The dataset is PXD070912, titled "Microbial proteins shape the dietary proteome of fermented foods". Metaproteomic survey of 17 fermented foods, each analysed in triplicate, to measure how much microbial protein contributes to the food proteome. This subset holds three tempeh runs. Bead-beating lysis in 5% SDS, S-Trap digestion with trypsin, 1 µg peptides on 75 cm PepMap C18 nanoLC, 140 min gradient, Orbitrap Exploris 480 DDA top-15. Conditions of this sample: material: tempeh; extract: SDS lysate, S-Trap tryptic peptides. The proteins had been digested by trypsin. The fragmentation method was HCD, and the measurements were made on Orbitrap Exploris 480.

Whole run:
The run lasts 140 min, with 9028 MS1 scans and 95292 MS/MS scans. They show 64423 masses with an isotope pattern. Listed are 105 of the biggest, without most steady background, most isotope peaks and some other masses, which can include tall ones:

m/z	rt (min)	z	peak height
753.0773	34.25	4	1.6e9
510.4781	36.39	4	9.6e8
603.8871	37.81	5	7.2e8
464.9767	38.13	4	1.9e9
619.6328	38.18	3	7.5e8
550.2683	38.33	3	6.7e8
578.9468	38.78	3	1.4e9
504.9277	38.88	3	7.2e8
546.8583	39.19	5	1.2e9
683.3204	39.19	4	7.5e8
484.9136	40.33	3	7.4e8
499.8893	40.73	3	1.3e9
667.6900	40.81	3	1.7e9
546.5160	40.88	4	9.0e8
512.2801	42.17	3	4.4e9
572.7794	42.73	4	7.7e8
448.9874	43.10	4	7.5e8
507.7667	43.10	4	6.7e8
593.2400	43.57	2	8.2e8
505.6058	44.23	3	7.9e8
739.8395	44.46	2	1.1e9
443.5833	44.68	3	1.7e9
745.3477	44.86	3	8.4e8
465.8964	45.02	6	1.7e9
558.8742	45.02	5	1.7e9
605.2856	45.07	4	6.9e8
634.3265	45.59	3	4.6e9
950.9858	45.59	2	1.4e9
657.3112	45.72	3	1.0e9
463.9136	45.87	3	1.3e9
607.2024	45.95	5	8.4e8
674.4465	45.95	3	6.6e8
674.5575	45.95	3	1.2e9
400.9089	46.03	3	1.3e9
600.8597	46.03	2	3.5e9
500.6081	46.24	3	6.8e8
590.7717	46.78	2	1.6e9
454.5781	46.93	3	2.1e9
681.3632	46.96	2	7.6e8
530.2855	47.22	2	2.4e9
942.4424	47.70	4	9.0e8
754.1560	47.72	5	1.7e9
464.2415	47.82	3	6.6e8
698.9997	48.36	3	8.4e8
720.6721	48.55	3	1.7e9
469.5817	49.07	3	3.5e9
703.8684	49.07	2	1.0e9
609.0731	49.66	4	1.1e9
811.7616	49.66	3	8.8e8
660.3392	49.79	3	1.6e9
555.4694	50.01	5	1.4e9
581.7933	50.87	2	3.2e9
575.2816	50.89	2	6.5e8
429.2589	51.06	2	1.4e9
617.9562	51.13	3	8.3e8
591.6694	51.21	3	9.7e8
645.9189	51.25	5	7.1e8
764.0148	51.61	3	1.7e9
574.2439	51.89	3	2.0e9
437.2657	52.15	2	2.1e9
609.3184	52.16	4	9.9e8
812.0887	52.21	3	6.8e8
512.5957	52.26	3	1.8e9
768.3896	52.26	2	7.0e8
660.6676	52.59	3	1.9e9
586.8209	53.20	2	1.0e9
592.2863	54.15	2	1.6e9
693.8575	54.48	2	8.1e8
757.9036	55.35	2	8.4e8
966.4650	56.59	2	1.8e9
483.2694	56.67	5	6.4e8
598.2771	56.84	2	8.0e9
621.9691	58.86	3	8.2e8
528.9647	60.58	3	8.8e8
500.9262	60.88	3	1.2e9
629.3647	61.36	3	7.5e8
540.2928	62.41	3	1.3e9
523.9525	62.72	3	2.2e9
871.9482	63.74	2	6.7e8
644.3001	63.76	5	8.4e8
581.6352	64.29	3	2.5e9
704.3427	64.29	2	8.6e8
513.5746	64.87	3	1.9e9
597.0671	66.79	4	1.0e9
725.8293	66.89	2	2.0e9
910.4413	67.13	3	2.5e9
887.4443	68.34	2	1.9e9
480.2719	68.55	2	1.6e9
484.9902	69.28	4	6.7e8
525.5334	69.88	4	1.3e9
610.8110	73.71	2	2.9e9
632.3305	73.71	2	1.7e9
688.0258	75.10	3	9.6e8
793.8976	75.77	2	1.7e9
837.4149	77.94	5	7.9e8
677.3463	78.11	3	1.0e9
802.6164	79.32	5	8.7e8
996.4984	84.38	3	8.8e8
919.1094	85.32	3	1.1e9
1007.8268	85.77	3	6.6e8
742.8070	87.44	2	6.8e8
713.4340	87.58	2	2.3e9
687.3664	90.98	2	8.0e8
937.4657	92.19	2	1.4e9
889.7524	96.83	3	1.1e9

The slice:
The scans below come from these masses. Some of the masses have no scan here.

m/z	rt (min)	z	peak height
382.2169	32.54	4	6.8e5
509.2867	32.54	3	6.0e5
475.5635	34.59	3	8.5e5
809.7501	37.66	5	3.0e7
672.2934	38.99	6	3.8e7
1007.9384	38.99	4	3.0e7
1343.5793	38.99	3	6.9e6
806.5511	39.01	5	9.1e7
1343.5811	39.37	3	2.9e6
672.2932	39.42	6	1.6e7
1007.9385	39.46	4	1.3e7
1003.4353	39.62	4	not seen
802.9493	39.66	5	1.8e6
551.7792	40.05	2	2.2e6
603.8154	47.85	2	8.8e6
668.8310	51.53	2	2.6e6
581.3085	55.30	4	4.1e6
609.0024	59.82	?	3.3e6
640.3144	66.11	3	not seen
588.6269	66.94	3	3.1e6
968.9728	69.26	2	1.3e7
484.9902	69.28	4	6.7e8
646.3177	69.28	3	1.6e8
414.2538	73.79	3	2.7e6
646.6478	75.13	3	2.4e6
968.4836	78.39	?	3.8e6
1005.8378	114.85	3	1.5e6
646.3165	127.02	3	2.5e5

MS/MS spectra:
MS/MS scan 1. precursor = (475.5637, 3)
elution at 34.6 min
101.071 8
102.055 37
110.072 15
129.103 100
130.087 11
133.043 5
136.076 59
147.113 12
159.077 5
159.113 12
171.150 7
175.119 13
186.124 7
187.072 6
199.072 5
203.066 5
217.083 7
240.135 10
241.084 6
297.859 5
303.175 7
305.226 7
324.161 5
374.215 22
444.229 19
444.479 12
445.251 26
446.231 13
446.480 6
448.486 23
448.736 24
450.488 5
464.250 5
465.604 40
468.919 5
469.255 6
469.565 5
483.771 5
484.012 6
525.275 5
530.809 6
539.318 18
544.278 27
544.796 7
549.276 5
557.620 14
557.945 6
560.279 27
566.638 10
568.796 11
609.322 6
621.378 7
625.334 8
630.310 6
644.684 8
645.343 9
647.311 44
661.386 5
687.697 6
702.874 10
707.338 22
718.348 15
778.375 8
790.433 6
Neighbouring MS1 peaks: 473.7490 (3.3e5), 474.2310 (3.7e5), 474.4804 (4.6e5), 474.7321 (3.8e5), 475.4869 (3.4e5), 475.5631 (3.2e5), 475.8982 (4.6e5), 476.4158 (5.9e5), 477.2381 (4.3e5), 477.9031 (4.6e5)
Matched peaks:
- imm(Q), 101.071
- imm(E), 102.055
- imm(Y), 136.076
- y_1, 175.119
- y_2, 303.175
- y_6++, 324.161
- y_3, 374.215
- y_4, 445.251
- prec-H2O+++, 469.565
- b_6, 544.278
- y_5, 560.279
- y_6, 647.311
- b_7, 707.338
- y_7, 718.348
- b_8, 778.375
Putative peptide: SKGAAEYASDAAQR - near certain

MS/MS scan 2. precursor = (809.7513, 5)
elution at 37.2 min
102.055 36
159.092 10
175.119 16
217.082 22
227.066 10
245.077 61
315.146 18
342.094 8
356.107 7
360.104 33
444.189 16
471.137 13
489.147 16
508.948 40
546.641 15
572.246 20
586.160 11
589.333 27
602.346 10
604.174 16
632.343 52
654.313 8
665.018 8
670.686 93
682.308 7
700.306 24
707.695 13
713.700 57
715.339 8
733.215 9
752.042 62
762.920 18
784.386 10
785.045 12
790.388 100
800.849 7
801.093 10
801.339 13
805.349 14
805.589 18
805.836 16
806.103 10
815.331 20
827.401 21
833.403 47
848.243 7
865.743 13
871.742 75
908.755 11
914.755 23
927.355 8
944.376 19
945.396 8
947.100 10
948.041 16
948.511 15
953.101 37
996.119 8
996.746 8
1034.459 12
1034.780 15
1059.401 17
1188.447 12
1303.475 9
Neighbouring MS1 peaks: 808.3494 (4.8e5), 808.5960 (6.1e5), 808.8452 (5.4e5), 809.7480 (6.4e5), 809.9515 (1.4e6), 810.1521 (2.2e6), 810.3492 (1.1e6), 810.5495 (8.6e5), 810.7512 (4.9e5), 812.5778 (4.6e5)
Matched peaks:
- imm(E), 102.055
- imm(W), 159.092
- y_1, 175.119
- int. DE-CO, 217.082
- int. DE-H2O, 227.066
- int. DE, 245.077
- b_2, 315.146
- int. DED-H2O, 342.094
- int. DED, 360.104
- b_3, 444.189
- int. DEDE, 489.147
- y_13+++, 508.948
- y_14+++, 546.641
- b_4, 572.246
- y_15+++, 589.333
- y_10++, 602.346
- y_16+++, 632.343
- y_17+++, 670.686
- b_5, 700.306
- y_18+++, 713.700
- y_19+++, 752.042
- y_13++, 762.920
- y_20+++, 790.388
- b_6, 815.331
- y_21+++, 833.403
- y_22+++, 871.742
- y_23+++, 914.755
- b_7-NH3, 927.355
- b_7, 944.376
- y_24+++, 953.101
- y_25+++, 996.119
- y_26+++, 1034.459
- b_8, 1059.401
- b_9, 1188.447
- b_10, 1303.475
Putative peptide: WQEQQDEDEDEDEDDEDEQIPSHP(ox)PRRPSHGKR - long shot or WQEQQDEDEDEDEDDEDEQIPSHPP(ox)RRPSHGKR - long shot or WQEQQDEDEDEDEDDEDEQIPSHPPRRP(ox)SHGKR - long shot or WQEQQDEDEDEDEDDEDEQIPSHPPRRPSH(ox)GKR - long shot
These differ only in where the modification sits.

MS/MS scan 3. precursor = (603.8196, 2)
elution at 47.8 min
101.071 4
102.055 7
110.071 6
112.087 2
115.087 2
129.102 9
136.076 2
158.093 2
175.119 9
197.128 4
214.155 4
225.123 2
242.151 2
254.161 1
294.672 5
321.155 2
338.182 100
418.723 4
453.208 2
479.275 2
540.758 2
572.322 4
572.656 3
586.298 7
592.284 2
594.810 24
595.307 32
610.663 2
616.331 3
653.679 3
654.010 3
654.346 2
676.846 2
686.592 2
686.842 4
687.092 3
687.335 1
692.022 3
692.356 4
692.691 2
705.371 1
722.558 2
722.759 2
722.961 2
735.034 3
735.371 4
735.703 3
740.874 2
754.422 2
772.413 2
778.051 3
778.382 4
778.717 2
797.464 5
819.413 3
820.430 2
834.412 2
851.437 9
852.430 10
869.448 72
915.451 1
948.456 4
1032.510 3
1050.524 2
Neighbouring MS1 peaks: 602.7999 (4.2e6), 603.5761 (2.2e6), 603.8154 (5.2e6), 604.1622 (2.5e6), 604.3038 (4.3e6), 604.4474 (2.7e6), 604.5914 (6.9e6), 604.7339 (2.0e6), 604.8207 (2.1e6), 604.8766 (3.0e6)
Matched peaks:
- a_1, 101.071
- imm(E), 102.055
- imm(R-NH3), 112.087
- imm(Y), 136.076
- y_1-NH3, 158.093
- y_1, 175.119
- a_2, 214.155
- b_2-NH3, 225.123
- b_2, 242.151
- y_2-NH3, 321.155
- y_2, 338.182
- y_6++, 418.723
- y_3, 453.208
- y_4-NH3, 592.284
- prec-H2O++, 594.810
- prec-NH3++, 595.307
- y_5-NH3, 705.371
- b_6, 754.422
- y_6-NH3, 819.413
- b_7-H2O, 851.437
- b_7-NH3, 852.430
- b_7, 869.448
- y_7-NH3, 948.456
- b_8, 1032.510
Putative peptide: QLENLRDYR - near certain

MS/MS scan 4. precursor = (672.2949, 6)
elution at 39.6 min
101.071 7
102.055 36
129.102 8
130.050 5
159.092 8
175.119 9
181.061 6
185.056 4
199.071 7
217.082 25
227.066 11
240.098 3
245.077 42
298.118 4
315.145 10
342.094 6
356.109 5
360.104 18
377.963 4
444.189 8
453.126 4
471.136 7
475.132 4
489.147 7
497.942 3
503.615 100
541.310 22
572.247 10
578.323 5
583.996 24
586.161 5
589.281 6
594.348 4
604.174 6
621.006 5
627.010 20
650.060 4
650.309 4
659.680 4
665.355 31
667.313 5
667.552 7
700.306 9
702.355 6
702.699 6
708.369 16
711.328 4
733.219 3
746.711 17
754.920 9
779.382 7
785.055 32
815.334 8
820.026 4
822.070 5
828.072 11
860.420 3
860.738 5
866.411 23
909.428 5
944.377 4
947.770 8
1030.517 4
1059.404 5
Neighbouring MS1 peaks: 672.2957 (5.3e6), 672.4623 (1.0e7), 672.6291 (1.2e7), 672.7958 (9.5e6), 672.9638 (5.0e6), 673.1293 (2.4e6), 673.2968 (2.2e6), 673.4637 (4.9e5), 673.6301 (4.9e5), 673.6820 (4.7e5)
Matched peaks:
- imm(Q), 101.071
- imm(E), 102.055
- imm(W), 159.092
- y_1, 175.119
- int. DE-CO, 217.082
- int. DE-H2O, 227.066
- int. DE, 245.077
- b_2-NH3, 298.118
- b_2, 315.145
- int. DED-H2O, 342.094
- int. DED, 360.104
- b_3, 444.189
- int. DEDD, 475.132
- int. DEDE, 489.147
- y_13+++, 503.615
- y_14+++, 541.310
- b_4, 572.247
- y_15+++, 583.996
- y_10++, 594.348
- y_16+++, 627.010
- y_17+++, 665.355
- b_5, 700.306
- y_18+++, 708.369
- y_19+++, 746.711
- y_13++, 754.920
- y_20+++, 785.055
- b_6, 815.334
- y_21+++, 828.072
- y_22+++, 866.411
- y_23+++, 909.428
- b_7, 944.377
- y_24+++, 947.770
- b_8, 1059.404
Putative peptide: WQEQQDEDEDEDEDDEDEQIPSHPPRRPSHGKR - near certain

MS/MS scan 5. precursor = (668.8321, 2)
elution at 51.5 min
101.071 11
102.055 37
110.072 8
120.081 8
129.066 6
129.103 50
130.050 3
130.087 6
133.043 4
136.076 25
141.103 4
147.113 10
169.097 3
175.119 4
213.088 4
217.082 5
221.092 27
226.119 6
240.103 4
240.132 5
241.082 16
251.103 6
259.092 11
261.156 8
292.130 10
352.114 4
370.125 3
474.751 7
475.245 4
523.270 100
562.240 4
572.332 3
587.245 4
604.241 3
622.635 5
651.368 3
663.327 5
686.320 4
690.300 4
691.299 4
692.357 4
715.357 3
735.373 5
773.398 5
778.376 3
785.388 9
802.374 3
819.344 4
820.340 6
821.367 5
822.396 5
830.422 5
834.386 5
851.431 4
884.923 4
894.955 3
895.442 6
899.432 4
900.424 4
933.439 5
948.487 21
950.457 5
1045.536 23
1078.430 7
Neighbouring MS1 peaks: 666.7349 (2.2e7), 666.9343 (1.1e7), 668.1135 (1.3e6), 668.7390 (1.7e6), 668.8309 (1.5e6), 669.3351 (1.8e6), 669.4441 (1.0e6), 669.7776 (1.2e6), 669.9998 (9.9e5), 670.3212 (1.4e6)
Matched peaks:
- int. GA-CO, 101.071
- int. GA, 129.066
- y_1-H2O, 129.103
- y_1-NH3, 130.087
- imm(Y), 136.076
- int. AP-CO, 141.103
- y_1, 147.113
- int. AP, 169.097
- b_2, 221.092
- int. GAP, 226.119
- y_2, 261.156
- b_3, 292.130
- y_8++, 474.751
- y_9++, 523.270
- int. PPNYD, 587.245
- int. PPNYDV, 686.320
- y_7, 851.431
- y_8, 948.487
- y_9, 1045.536
Putative peptide: YGAPPNYDVVNK - near certain

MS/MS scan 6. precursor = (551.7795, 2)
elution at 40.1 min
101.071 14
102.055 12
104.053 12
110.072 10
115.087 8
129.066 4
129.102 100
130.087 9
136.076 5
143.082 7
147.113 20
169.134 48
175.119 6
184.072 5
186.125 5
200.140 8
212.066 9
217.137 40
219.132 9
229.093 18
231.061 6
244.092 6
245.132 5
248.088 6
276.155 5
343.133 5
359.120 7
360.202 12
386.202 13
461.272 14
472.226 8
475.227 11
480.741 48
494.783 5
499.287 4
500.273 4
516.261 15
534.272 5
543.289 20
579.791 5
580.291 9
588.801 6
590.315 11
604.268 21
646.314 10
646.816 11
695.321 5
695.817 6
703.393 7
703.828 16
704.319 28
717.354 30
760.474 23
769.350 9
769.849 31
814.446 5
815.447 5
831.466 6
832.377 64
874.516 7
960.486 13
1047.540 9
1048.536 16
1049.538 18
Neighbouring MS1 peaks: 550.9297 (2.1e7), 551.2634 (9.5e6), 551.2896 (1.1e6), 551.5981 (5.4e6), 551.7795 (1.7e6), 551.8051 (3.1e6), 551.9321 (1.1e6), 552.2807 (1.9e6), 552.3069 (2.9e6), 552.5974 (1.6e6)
Matched peaks:
- imm(E), 102.055
- a_2, 115.087
- b_2, 143.082
- y_1, 175.119
- y_3, 360.202
- b_4, 386.202
- y_8-NH3++, 472.226
- y_4, 475.227
- y_8++, 480.741
- b_5, 499.287
- y_9++, 516.261
- y_5, 604.268
- y_6, 717.354
- y_7, 832.377
- y_8, 960.486
Putative peptide: AAKDLEDANR - near certain

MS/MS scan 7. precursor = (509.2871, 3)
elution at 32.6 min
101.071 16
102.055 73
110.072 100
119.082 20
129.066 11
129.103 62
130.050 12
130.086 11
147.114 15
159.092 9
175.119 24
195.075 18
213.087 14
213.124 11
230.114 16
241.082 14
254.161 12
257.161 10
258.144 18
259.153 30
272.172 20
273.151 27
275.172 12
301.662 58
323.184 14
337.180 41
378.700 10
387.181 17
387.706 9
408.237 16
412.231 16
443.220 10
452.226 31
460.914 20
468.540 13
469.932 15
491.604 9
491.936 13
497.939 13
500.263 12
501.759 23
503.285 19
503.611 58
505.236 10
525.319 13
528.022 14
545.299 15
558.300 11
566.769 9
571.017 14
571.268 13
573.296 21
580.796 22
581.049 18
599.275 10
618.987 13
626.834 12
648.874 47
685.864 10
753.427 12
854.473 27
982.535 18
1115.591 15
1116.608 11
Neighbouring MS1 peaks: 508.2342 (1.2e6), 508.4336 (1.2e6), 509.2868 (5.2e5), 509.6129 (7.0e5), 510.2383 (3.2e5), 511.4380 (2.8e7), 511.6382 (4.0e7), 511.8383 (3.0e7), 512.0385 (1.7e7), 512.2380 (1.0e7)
Matched peaks:
- imm(Q), 101.071
- imm(E), 102.055
- imm(H), 110.072
- y_1, 175.119
- b_2-NH3, 213.087
- b_2, 230.114
- prec-H2O+++, 503.285
- prec-NH3+++, 503.611
- y_12++, 648.874
Putative peptide: TQGTKIASEGLKHR - toss-up
Looks chimeric with: RPPGHGATEVLHQK (3+, m/z 509.61): y_1 147.114, b_2 254.161, y_2 275.172, b_4 408.237, y_3 412.231, y_6 753.427, y_7 854.473, y_9 982.535, b_11 1115.591

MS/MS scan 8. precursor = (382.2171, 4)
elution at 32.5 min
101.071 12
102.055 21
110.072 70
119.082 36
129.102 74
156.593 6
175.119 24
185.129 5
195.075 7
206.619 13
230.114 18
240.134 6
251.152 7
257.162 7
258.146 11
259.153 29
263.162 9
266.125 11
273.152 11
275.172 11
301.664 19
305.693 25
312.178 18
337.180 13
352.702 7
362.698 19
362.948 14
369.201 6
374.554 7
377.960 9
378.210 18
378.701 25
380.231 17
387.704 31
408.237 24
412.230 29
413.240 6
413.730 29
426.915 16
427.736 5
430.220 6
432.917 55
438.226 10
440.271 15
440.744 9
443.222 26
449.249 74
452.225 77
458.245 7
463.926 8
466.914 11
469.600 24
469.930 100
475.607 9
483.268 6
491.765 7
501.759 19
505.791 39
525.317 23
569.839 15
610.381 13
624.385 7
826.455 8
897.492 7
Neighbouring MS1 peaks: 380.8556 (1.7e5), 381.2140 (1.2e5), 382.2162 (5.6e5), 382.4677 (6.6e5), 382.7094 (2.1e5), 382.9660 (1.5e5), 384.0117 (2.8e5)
Matched peaks:
- imm(Q), 101.071
- imm(E), 102.055
- imm(H), 110.072
- y_2++, 156.593
- y_1, 175.119
- b_2, 230.114
- y_5++, 305.693
- y_2, 312.178
- prec-NH3++++, 377.960
- y_10+++, 380.231
- y_7++, 413.730
- y_12+++, 432.917
- y_3, 440.271
- y_8++, 449.249
- y_13+++, 475.607
- y_9++, 505.791
- y_10++, 569.839
- y_5, 610.381
- y_7, 826.455
- y_8, 897.492
Putative peptide: TQGTKIASEGLKHR - near certain

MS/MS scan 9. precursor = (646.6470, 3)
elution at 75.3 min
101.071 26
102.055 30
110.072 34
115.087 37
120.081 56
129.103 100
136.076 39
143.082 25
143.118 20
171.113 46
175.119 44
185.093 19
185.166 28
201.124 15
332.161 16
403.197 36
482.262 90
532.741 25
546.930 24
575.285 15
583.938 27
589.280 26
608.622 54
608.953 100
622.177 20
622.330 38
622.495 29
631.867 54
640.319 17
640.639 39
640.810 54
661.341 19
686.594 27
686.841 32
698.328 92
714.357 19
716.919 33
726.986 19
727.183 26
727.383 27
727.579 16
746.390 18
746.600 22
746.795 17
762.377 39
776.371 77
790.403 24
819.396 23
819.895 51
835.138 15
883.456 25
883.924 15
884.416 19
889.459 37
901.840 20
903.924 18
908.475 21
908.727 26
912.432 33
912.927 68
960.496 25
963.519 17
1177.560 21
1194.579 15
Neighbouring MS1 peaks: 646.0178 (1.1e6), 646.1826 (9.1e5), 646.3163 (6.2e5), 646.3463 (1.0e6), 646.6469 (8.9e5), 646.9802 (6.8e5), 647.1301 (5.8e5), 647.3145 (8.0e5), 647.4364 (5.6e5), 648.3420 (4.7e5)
Matched peaks:
- imm(E), 102.055
- imm(F), 120.081
- a_2, 143.118
- b_2, 171.113
- y_1, 175.119
- y_7++, 482.262
- y_13+++, 546.930
- y_15+++, 608.953
- prec-H2O+++, 640.639
- y_10++, 640.810
- y_11++, 698.328
- y_12++, 762.377
- y_13++, 819.895
- y_14++, 884.416
- y_6-NH3, 889.459
- y_15-H2O++, 903.924
- y_15++, 912.927
- y_7, 963.519
Putative peptide: IGEN(deam)KDAMDGWFRLER - very likely or IGENKDAMDGWFRLER via the M+1 peak - long shot
Deamidation and a 13C precursor both add about 1 Da.

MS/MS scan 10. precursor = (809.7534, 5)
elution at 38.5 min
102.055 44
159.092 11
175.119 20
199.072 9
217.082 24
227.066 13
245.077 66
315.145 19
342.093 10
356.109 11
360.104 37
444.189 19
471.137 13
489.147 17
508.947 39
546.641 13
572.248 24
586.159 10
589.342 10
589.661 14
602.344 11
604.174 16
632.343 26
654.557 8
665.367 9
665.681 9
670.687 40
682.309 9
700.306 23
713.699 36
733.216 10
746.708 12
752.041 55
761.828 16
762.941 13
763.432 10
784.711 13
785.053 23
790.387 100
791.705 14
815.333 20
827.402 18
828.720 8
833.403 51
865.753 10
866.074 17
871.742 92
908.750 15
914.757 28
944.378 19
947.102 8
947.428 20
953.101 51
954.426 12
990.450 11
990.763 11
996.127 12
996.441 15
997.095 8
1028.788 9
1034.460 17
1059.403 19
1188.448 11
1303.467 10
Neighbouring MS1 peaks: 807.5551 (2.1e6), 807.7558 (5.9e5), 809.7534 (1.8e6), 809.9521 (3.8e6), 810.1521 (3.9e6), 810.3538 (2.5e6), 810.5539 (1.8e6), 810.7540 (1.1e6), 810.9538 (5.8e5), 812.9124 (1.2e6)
Matched peaks:
- imm(E), 102.055
- imm(W), 159.092
- y_1, 175.119
- int. DE-CO, 217.082
- int. DE-H2O, 227.066
- int. DE, 245.077
- b_2, 315.145
- int. DED-H2O, 342.093
- int. DED, 360.104
- b_3, 444.189
- int. DEDE, 489.147
- y_13+++, 508.947
- y_14+++, 546.641
- b_4, 572.248
- y_10++, 602.344
- y_16+++, 632.343
- y_17+++, 670.687
- b_5, 700.306
- y_18+++, 713.699
- y_19+++, 752.041
- y_20+++, 790.387
- b_6, 815.333
- y_21+++, 833.403
- y_22+++, 871.742
- y_23+++, 914.757
- b_7, 944.378
- y_24+++, 953.101
- y_26+++, 1034.460
- b_8, 1059.403
- b_9, 1188.448
- b_10, 1303.467
Putative peptide: WQEQQDEDEDEDEDDEDEQIPSHP(ox)PRRPSHGKR - long shot or WQEQQDEDEDEDEDDEDEQIPSHPP(ox)RRPSHGKR - long shot or WQEQQDEDEDEDEDDEDEQIPSHPPRRP(ox)SHGKR - long shot or WQEQQDEDEDEDEDDEDEQIPSHPPRRPSH(ox)GKR - long shot
These differ only in where the modification sits.

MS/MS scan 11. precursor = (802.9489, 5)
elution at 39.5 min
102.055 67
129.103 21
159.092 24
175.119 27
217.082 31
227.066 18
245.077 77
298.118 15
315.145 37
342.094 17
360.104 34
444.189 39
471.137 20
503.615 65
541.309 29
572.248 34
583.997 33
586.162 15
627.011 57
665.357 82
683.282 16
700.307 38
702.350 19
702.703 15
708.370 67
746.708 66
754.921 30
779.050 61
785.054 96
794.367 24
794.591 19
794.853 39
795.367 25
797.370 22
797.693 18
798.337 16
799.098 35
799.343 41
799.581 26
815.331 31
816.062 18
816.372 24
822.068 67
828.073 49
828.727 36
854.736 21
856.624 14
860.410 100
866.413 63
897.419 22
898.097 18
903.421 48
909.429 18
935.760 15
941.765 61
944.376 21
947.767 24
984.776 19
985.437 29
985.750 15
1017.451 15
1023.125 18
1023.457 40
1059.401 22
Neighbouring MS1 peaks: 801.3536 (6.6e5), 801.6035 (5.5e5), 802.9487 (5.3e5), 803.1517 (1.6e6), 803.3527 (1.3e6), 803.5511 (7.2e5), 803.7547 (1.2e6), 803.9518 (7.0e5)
Matched peaks:
- imm(E), 102.055
- imm(W), 159.092
- y_1, 175.119
- int. DE-CO, 217.082
- int. ED(-h2o), 227.066
- int. DE, 245.077
- b_2-NH3, 298.118
- b_2, 315.145
- int. DED(-h2o), 342.094
- int. DED, 360.104
- b_3, 444.189
- int. EDED(-h2o), 471.137
- y_13+++, 503.615
- y_14+++, 541.309
- b_4, 572.248
- y_15+++, 583.997
- y_16+++, 627.011
- y_17+++, 665.357
- b_5-NH3, 683.282
- b_5, 700.307
- y_18+++, 708.370
- y_19+++, 746.708
- y_13++, 754.921
- y_20+++, 785.054
- prec-H2O^5, 799.343
- b_6, 815.331
- y_21+++, 828.073
- y_22+++, 866.413
- y_23+++, 909.429
- y_24+++, 941.765
- b_7, 944.376
- y_25+++, 984.776
- y_26+++, 1023.125
- y_26+++ isotope, 1023.457
- b_8, 1059.401
Putative peptide: WQEQQDEDED(-h2o)EDEDDEDEQIPSHPPRRPSHGKR - long shot or WQEQQDEDEDED(-h2o)EDDEDEQIPSHPPRRPSHGKR - long shot or WQEQQDEDEDEDED(-h2o)DEDEQIPSHPPRRPSHGKR - long shot or WQEQQDEDEDEDEDD(-h2o)EDEQIPSHPPRRPSHGKR - long shot
These differ only in where the modification sits.

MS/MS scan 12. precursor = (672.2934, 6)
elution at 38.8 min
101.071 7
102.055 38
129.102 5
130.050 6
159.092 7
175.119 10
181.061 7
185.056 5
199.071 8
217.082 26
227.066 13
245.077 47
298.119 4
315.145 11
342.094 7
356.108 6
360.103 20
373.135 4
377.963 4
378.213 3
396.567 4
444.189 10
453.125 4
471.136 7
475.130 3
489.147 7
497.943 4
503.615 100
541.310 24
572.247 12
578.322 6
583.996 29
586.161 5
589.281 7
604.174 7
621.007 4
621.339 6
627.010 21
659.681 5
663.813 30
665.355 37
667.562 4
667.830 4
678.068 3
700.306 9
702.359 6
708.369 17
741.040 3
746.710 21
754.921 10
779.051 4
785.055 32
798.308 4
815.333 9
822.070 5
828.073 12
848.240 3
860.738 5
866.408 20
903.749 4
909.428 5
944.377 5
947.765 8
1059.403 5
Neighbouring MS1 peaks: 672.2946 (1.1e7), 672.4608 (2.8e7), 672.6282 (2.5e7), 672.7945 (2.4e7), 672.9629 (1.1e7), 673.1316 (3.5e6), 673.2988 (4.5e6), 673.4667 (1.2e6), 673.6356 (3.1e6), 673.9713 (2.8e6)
Same precursor as scan 4. The peaks in common include scan 4's y_17+++, y_18+++, y_19+++, y_20+++, y_21+++, y_22+++, y_23+++ and y_24+++.
Matched peaks:
- imm(Q), 101.071
- imm(E), 102.055
- imm(W), 159.092
- y_1, 175.119
- int. DE-CO, 217.082
- int. DE-H2O, 227.066
- int. DE, 245.077
- b_2-NH3, 298.119
- b_2, 315.145
- int. DED-H2O, 342.094
- int. DED, 360.103
- int. QDE, 373.135
- y_10+++, 396.567
- b_3, 444.189
- int. DEDD, 475.130
- int. DEDE, 489.147
- y_13+++, 503.615
- y_14+++, 541.310
- b_4, 572.247
- y_15+++, 583.996
- y_16+++, 627.010
- y_17+++, 665.355
- b_5, 700.306
- y_18+++, 708.369
- y_19+++, 746.710
- y_13++, 754.921
- y_20+++, 785.055
- b_6-NH3, 798.308
- b_6, 815.333
- y_21+++, 828.073
- y_22+++, 866.408
- y_23+++, 909.428
- b_7, 944.377
- y_24+++, 947.765
- b_8, 1059.403
Putative peptide: WQEQQDEDEDEDEDDEDEQIPSHPPRRPSHGKR - near certain

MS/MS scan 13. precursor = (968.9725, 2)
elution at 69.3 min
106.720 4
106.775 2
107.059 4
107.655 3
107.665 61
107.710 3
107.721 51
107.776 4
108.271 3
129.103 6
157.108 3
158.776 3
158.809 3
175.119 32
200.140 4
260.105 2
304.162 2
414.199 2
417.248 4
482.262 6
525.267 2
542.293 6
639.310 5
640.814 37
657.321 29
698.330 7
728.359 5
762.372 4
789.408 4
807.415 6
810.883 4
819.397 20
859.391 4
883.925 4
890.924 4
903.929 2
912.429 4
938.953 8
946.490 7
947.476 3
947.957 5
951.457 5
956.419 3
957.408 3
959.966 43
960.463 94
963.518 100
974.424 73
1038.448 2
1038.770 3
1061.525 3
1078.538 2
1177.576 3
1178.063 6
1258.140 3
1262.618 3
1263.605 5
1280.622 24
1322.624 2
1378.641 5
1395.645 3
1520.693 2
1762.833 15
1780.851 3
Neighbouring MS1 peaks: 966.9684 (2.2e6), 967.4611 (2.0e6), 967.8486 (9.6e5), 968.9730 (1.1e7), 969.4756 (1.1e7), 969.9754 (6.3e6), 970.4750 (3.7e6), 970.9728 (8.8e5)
Relative to scan 9, this peptide measures about 0.99 Da lighter. Shared peaks include scan 9's y_1, y_7, y_10++, y_11++ and y_12++. Moved by the same mass, divided by the ion's charge: scan 9's y_13++ to 819.397, y_14++ to 883.925, y_15++ to 912.429.
Matched peaks:
- y_1-H2O, 157.108
- y_1, 175.119
- y_2, 304.162
- b_4, 414.199
- y_3, 417.248
- b_5-NH3, 525.267
- b_5, 542.293
- b_6-H2O, 639.310
- y_10++, 640.814
- b_6, 657.321
- y_11++, 698.330
- b_7, 728.359
- y_12++, 762.372
- y_13-NH3++, 810.883
- y_13++, 819.397
- b_8, 859.391
- y_14++, 883.925
- y_15++, 912.429
- y_7-NH3, 946.490
- b_9-H2O, 956.419
- b_9-NH3, 957.408
- prec-H2O++, 959.966
- prec-NH3++, 960.463
- y_7, 963.518
- b_9, 974.424
- y_8-NH3, 1061.525
- y_8, 1078.538
- y_10-H2O, 1262.618
- y_10-NH3, 1263.605
- y_10, 1280.622
- y_11, 1395.645
- b_13, 1520.693
- b_15, 1762.833
Putative peptide: IGENKDAMDGWFRLER - near certain

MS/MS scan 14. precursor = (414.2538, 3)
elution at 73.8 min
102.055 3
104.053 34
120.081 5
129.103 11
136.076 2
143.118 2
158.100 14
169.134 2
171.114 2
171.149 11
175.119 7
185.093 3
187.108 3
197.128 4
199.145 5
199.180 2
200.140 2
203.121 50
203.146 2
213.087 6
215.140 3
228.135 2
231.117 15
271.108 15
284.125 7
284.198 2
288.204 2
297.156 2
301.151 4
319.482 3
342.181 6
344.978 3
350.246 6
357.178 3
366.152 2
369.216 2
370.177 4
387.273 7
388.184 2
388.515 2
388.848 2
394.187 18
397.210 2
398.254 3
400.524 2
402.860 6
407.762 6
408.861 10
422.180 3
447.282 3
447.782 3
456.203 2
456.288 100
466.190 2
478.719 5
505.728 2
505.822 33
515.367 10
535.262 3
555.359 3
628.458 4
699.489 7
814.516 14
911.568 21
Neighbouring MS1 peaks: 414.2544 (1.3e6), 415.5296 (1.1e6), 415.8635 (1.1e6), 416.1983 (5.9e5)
Matched peaks:
- imm(M), 104.053
- int. VP-CO, 169.134
- int. VV-CO, 171.149
- y_1, 175.119
- int. PD-CO, 185.093
- int. VP, 197.128
- int. VV, 199.145
- a_2, 203.121
- int. PD, 213.087
- b_2, 231.117
- int. PDA, 284.125
- y_2, 288.204
- y_6++, 350.246
- y_3, 387.273
- int. PDAL, 397.210
- y_7++, 407.762
- y_8-H2O++, 447.282
- y_8-H2O++ isotope, 447.782
- y_8++, 456.288
- y_9++, 505.822
- y_4, 515.367
- y_10++, 555.359
- y_5, 628.458
- y_6, 699.489
- y_7, 814.516
- y_8, 911.568
Putative peptide: MVVPDALKVLR - near certain

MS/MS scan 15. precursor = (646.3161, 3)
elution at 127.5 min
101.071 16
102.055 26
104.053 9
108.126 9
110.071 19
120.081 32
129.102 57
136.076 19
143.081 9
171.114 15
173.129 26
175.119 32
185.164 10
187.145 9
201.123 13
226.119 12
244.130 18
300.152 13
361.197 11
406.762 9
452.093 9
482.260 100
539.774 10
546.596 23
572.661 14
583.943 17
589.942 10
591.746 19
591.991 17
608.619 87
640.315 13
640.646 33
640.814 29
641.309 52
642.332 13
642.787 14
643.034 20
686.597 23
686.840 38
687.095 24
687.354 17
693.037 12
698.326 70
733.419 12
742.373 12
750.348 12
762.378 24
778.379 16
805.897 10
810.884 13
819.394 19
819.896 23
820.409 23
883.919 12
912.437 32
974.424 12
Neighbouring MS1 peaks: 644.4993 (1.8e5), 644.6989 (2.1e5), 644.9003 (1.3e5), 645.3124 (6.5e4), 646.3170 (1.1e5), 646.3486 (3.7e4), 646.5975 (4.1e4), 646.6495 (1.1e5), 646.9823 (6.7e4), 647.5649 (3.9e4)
The same neutral mass as scan 13, in a different charge state, but 58 min later. Shared peaks include that scan's b_9, y_1, y_10++, y_11++, y_12++, y_13++, y_14++ and y_15++.
Matched peaks:
- imm(E), 102.055
- imm(M), 104.053
- imm(F), 120.081
- b_2, 171.114
- y_1, 175.119
- b_3, 300.152
- y_7++, 482.260
- y_8++, 539.774
- y_13+++, 546.596
- y_15+++, 608.619
- prec-H2O+++, 640.315
- prec-NH3+++, 640.646
- y_10++, 640.814
- y_11++, 698.326
- y_12++, 762.378
- y_13-NH3++, 810.884
- y_13++, 819.394
- y_13++ isotope, 819.896
- y_14++, 883.919
- y_15++, 912.437
- b_9, 974.424
Putative peptide: IGENKDAMDGWFRLER - near certain

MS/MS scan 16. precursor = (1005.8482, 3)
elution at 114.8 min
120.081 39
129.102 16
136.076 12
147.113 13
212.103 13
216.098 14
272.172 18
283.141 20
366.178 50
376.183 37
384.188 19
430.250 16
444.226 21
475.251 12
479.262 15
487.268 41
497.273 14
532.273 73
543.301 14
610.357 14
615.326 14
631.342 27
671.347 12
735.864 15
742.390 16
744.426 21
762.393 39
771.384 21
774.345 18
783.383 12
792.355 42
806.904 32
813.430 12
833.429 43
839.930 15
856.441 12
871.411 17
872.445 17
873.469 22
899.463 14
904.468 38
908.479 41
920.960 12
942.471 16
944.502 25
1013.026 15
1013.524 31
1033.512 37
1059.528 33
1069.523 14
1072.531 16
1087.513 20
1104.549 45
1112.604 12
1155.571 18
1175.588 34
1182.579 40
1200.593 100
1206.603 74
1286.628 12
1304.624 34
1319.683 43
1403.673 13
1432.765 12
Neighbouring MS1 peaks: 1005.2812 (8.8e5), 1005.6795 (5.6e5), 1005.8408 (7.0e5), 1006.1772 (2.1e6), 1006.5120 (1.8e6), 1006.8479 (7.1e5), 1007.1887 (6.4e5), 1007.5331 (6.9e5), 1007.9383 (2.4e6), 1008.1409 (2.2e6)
Matched peaks:
- imm(F), 120.081
- y_1-H2O, 129.102
- imm(Y), 136.076
- y_1, 147.113
- int. PGG, 212.103
- int. PGGA, 283.141
- y_3, 376.183
- int. PGGAT, 384.188
- y_4, 475.251
- int. PGGATL, 497.273
- y_5, 532.273
- y_6, 631.342
- y_7, 744.426
- b_8-H2O, 774.345
- b_8, 792.355
- y_8-NH3, 856.441
- y_8, 873.469
- y_18++, 908.479
- y_9, 944.502
- y_10, 1059.528
- b_11, 1087.513
- y_22++, 1112.604
- b_12-H2O, 1182.579
- b_12, 1200.593
- y_11, 1206.603
- y_12, 1319.683
- y_13, 1432.765
Putative peptide: LGYGEQGSPPTIPGGATLIFDAELVGVNDK - near certain

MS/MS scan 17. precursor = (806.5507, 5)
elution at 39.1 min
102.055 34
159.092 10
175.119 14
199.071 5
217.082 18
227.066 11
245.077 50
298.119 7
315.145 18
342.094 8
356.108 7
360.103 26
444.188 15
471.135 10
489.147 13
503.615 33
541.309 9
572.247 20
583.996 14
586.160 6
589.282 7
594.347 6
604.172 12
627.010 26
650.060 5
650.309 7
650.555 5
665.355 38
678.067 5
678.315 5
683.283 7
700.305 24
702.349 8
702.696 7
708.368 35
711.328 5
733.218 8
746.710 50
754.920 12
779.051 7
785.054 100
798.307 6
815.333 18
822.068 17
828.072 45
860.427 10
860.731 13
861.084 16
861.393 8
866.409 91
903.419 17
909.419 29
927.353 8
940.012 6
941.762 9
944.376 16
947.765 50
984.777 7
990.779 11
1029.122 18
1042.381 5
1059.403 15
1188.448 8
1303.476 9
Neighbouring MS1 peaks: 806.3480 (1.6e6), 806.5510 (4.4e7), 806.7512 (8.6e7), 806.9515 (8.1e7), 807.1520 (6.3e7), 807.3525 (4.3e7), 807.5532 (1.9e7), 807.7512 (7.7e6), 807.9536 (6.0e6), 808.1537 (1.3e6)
Same neutral mass as scan 12, at another charge and at about the same time. Shared peaks include scan 12's y_17+++, y_18+++, y_19+++, y_20+++, y_21+++, y_22+++, y_23+++ and y_24+++.
Matched peaks:
- imm(E), 102.055
- imm(W), 159.092
- y_1, 175.119
- int. DE-CO, 217.082
- int. DE-H2O, 227.066
- int. DE, 245.077
- b_2-NH3, 298.119
- b_2, 315.145
- int. DED-H2O, 342.094
- int. DED, 360.103
- b_3, 444.188
- int. DEDE, 489.147
- y_13+++, 503.615
- y_14+++, 541.309
- b_4, 572.247
- y_15+++, 583.996
- y_10++, 594.347
- y_16+++, 627.010
- y_17+++, 665.355
- b_5-NH3, 683.283
- b_5, 700.305
- y_18+++, 708.368
- y_19+++, 746.710
- y_13++, 754.920
- y_20+++, 785.054
- b_6-NH3, 798.307
- b_6, 815.333
- y_21+++, 828.072
- y_22+++, 866.409
- y_23+++, 909.419
- b_7-NH3, 927.353
- y_16++, 940.012
- b_7, 944.376
- y_24+++, 947.765
- y_25+++, 990.779
- y_26+++, 1029.122
- b_8-NH3, 1042.381
- b_8, 1059.403
- b_9, 1188.448
- b_10, 1303.476
Putative peptide: WQEQQDEDEDEDEDDEDEQIPSHPPRRPSHGKR - near certain

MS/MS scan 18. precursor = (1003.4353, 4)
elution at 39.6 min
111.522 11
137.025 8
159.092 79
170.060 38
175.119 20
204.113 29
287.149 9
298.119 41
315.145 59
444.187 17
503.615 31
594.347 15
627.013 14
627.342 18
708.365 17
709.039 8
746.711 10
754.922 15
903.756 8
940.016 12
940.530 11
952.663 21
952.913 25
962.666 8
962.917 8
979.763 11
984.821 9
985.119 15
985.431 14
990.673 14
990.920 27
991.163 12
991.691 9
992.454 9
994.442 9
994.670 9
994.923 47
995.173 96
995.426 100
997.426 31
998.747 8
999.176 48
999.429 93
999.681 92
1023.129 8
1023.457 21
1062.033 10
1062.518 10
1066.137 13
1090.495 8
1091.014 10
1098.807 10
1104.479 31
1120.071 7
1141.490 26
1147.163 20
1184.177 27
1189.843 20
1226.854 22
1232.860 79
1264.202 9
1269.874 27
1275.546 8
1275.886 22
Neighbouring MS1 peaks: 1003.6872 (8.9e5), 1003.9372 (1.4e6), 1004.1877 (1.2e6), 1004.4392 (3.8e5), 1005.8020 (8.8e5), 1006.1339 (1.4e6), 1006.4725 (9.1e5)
Matched peaks: nothing assigned
Putative peptide: unidentified

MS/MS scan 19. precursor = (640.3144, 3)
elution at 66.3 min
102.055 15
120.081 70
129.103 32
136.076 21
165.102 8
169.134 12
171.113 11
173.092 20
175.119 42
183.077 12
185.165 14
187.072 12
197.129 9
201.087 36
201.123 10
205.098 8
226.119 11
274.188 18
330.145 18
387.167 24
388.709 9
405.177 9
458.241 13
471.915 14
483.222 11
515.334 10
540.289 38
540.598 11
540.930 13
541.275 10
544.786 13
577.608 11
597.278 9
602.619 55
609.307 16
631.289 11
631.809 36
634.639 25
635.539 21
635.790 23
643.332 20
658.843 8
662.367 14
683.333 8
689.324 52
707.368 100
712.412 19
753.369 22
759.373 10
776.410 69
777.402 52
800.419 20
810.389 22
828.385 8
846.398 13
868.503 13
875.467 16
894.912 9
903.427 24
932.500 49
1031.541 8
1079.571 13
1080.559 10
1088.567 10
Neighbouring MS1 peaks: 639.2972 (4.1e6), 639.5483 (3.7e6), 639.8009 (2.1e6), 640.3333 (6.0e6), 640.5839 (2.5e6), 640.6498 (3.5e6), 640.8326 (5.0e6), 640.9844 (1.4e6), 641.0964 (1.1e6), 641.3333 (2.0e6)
Matched peaks:
- imm(E), 102.055
- imm(F), 120.081
- b_2, 171.113
- y_1, 175.119
- y_13+++, 540.598
- y_13+++ isotope, 540.930
- y_15+++, 602.619
- y_10++, 631.809
- prec-NH3+++, 634.639
- y_11++, 689.324
- y_12++, 753.369
- y_13++, 810.389
- y_15-NH3++, 894.912
- y_15++, 903.427
Putative peptide: IGENKDAMD(-h2o)GWFRLER - long shot or IGENKDAMDGWFRLE(-h2o)R - long shot
These differ only in where the modification sits.

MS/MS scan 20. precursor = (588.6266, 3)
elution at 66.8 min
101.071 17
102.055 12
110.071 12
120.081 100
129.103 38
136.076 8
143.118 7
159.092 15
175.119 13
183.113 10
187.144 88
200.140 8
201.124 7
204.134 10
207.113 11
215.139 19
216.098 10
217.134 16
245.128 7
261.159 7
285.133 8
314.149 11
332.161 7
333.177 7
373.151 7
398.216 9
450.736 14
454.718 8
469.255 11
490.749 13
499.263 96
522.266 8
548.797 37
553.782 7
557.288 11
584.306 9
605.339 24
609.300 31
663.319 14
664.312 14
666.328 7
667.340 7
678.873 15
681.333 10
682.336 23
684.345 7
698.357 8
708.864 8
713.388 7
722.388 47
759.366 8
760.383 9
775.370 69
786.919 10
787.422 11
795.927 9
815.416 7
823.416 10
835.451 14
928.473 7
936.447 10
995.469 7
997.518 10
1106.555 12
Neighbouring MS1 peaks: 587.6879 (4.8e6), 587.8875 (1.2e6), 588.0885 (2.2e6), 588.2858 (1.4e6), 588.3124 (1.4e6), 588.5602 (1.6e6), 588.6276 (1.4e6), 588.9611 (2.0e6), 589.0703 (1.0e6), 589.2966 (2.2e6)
Matched peaks:
- imm(E), 102.055
- y_1-H2O, 129.103
- imm(W), 159.092
- a_2, 187.144
- y_2, 204.134
- b_2, 215.139
- y_3, 333.177
- int. GEW, 373.151
- y_10++, 553.782
- y_12++, 682.336
- y_14++, 775.370
- y_8, 936.447
- y_10, 1106.555
Putative peptide: TLGEWAGLC(cam)KIDSEGK - very likely
Looks chimeric with: HFLAQSFNTNEDIAEKLQSPDDERK (5+, m/z 587.29): b_2 285.133, b_3 398.216, b_4 469.255, b_6 684.345, y_6 759.366

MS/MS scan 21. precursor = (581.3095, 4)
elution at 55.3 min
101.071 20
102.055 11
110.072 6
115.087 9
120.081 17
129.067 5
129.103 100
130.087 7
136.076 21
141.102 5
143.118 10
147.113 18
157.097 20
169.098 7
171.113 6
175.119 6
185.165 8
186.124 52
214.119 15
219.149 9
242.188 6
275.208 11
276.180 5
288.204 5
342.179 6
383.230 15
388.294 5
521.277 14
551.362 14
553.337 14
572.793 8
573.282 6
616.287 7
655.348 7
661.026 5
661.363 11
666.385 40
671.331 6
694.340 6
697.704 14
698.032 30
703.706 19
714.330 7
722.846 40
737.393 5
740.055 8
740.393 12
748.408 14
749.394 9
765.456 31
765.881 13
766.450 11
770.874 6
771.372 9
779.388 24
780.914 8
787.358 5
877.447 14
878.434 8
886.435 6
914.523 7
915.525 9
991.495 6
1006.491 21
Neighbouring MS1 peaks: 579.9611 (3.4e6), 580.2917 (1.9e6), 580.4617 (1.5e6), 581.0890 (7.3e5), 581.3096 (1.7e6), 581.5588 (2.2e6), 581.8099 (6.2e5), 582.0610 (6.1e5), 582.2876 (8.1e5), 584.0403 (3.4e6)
Matched peaks:
- imm(Q), 101.071
- imm(E), 102.055
- y_1-H2O, 129.103
- y_1-NH3, 130.087
- imm(Y), 136.076
- int. GI-CO, 143.118
- y_1, 147.113
- int. GI, 171.113
- a_2, 186.124
- b_2, 214.119
- int. LK, 242.188
- y_2, 275.208
- y_4++, 276.180
- b_3, 342.179
- y_6++, 383.230
- y_3, 388.294
- y_4, 551.362
- y_17+++, 661.026
- y_17+++ isotope, 661.363
- y_5, 666.385
- b_12++, 694.340
- y_18+++, 703.706
- b_13-NH3++, 714.330
- b_13++, 722.846
- y_6, 765.456
- b_14-NH3++, 770.874
- b_14-NH3++ isotope, 771.372
- b_14++, 779.388
- y_14++, 780.914
- b_16++, 886.435
Putative peptide: NVQEYKGPREADGIVDYLKK - near certain

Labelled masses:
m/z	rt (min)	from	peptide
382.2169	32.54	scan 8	TQGTKIASEGLKHR
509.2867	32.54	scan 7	TQGTKIASEGLKHR (uncertain)
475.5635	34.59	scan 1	SKGAAEYASDAAQR
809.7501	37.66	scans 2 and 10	WQEQQDEDEDEDEDDEDEQIPSHP(ox)PRRPSHGKR (only a guess)
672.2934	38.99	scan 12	WQEQQDEDEDEDEDDEDEQIPSHPPRRPSHGKR
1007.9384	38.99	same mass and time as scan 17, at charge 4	WQEQQDEDEDEDEDDEDEQIPSHPPRRPSHGKR
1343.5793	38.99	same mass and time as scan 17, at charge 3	WQEQQDEDEDEDEDDEDEQIPSHPPRRPSHGKR
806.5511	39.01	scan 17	WQEQQDEDEDEDEDDEDEQIPSHPPRRPSHGKR
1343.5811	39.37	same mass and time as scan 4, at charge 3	WQEQQDEDEDEDEDDEDEQIPSHPPRRPSHGKR
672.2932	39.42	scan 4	WQEQQDEDEDEDEDDEDEQIPSHPPRRPSHGKR
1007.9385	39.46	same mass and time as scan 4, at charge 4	WQEQQDEDEDEDEDDEDEQIPSHPPRRPSHGKR
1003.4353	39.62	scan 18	no label
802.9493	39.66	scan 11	WQEQQDEDED(-h2o)EDEDDEDEQIPSHPPRRPSHGKR (only a guess)
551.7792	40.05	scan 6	AAKDLEDANR
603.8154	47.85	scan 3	QLENLRDYR
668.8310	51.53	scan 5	YGAPPNYDVVNK
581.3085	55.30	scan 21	NVQEYKGPREADGIVDYLKK
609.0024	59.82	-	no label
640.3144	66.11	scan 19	IGENKDAMD(-h2o)GWFRLER (only a guess)
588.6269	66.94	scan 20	TLGEWAGLC(cam)KIDSEGK
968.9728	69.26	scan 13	IGENKDAMDGWFRLER
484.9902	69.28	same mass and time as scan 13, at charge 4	IGENKDAMDGWFRLER
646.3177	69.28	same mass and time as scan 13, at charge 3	IGENKDAMDGWFRLER
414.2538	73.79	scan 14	MVVPDALKVLR
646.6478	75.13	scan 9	IGEN(deam)KDAMDGWFRLER
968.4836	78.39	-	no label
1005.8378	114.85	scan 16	LGYGEQGSPPTIPGGATLIFDAELVGVNDK
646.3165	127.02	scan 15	IGENKDAMDGWFRLER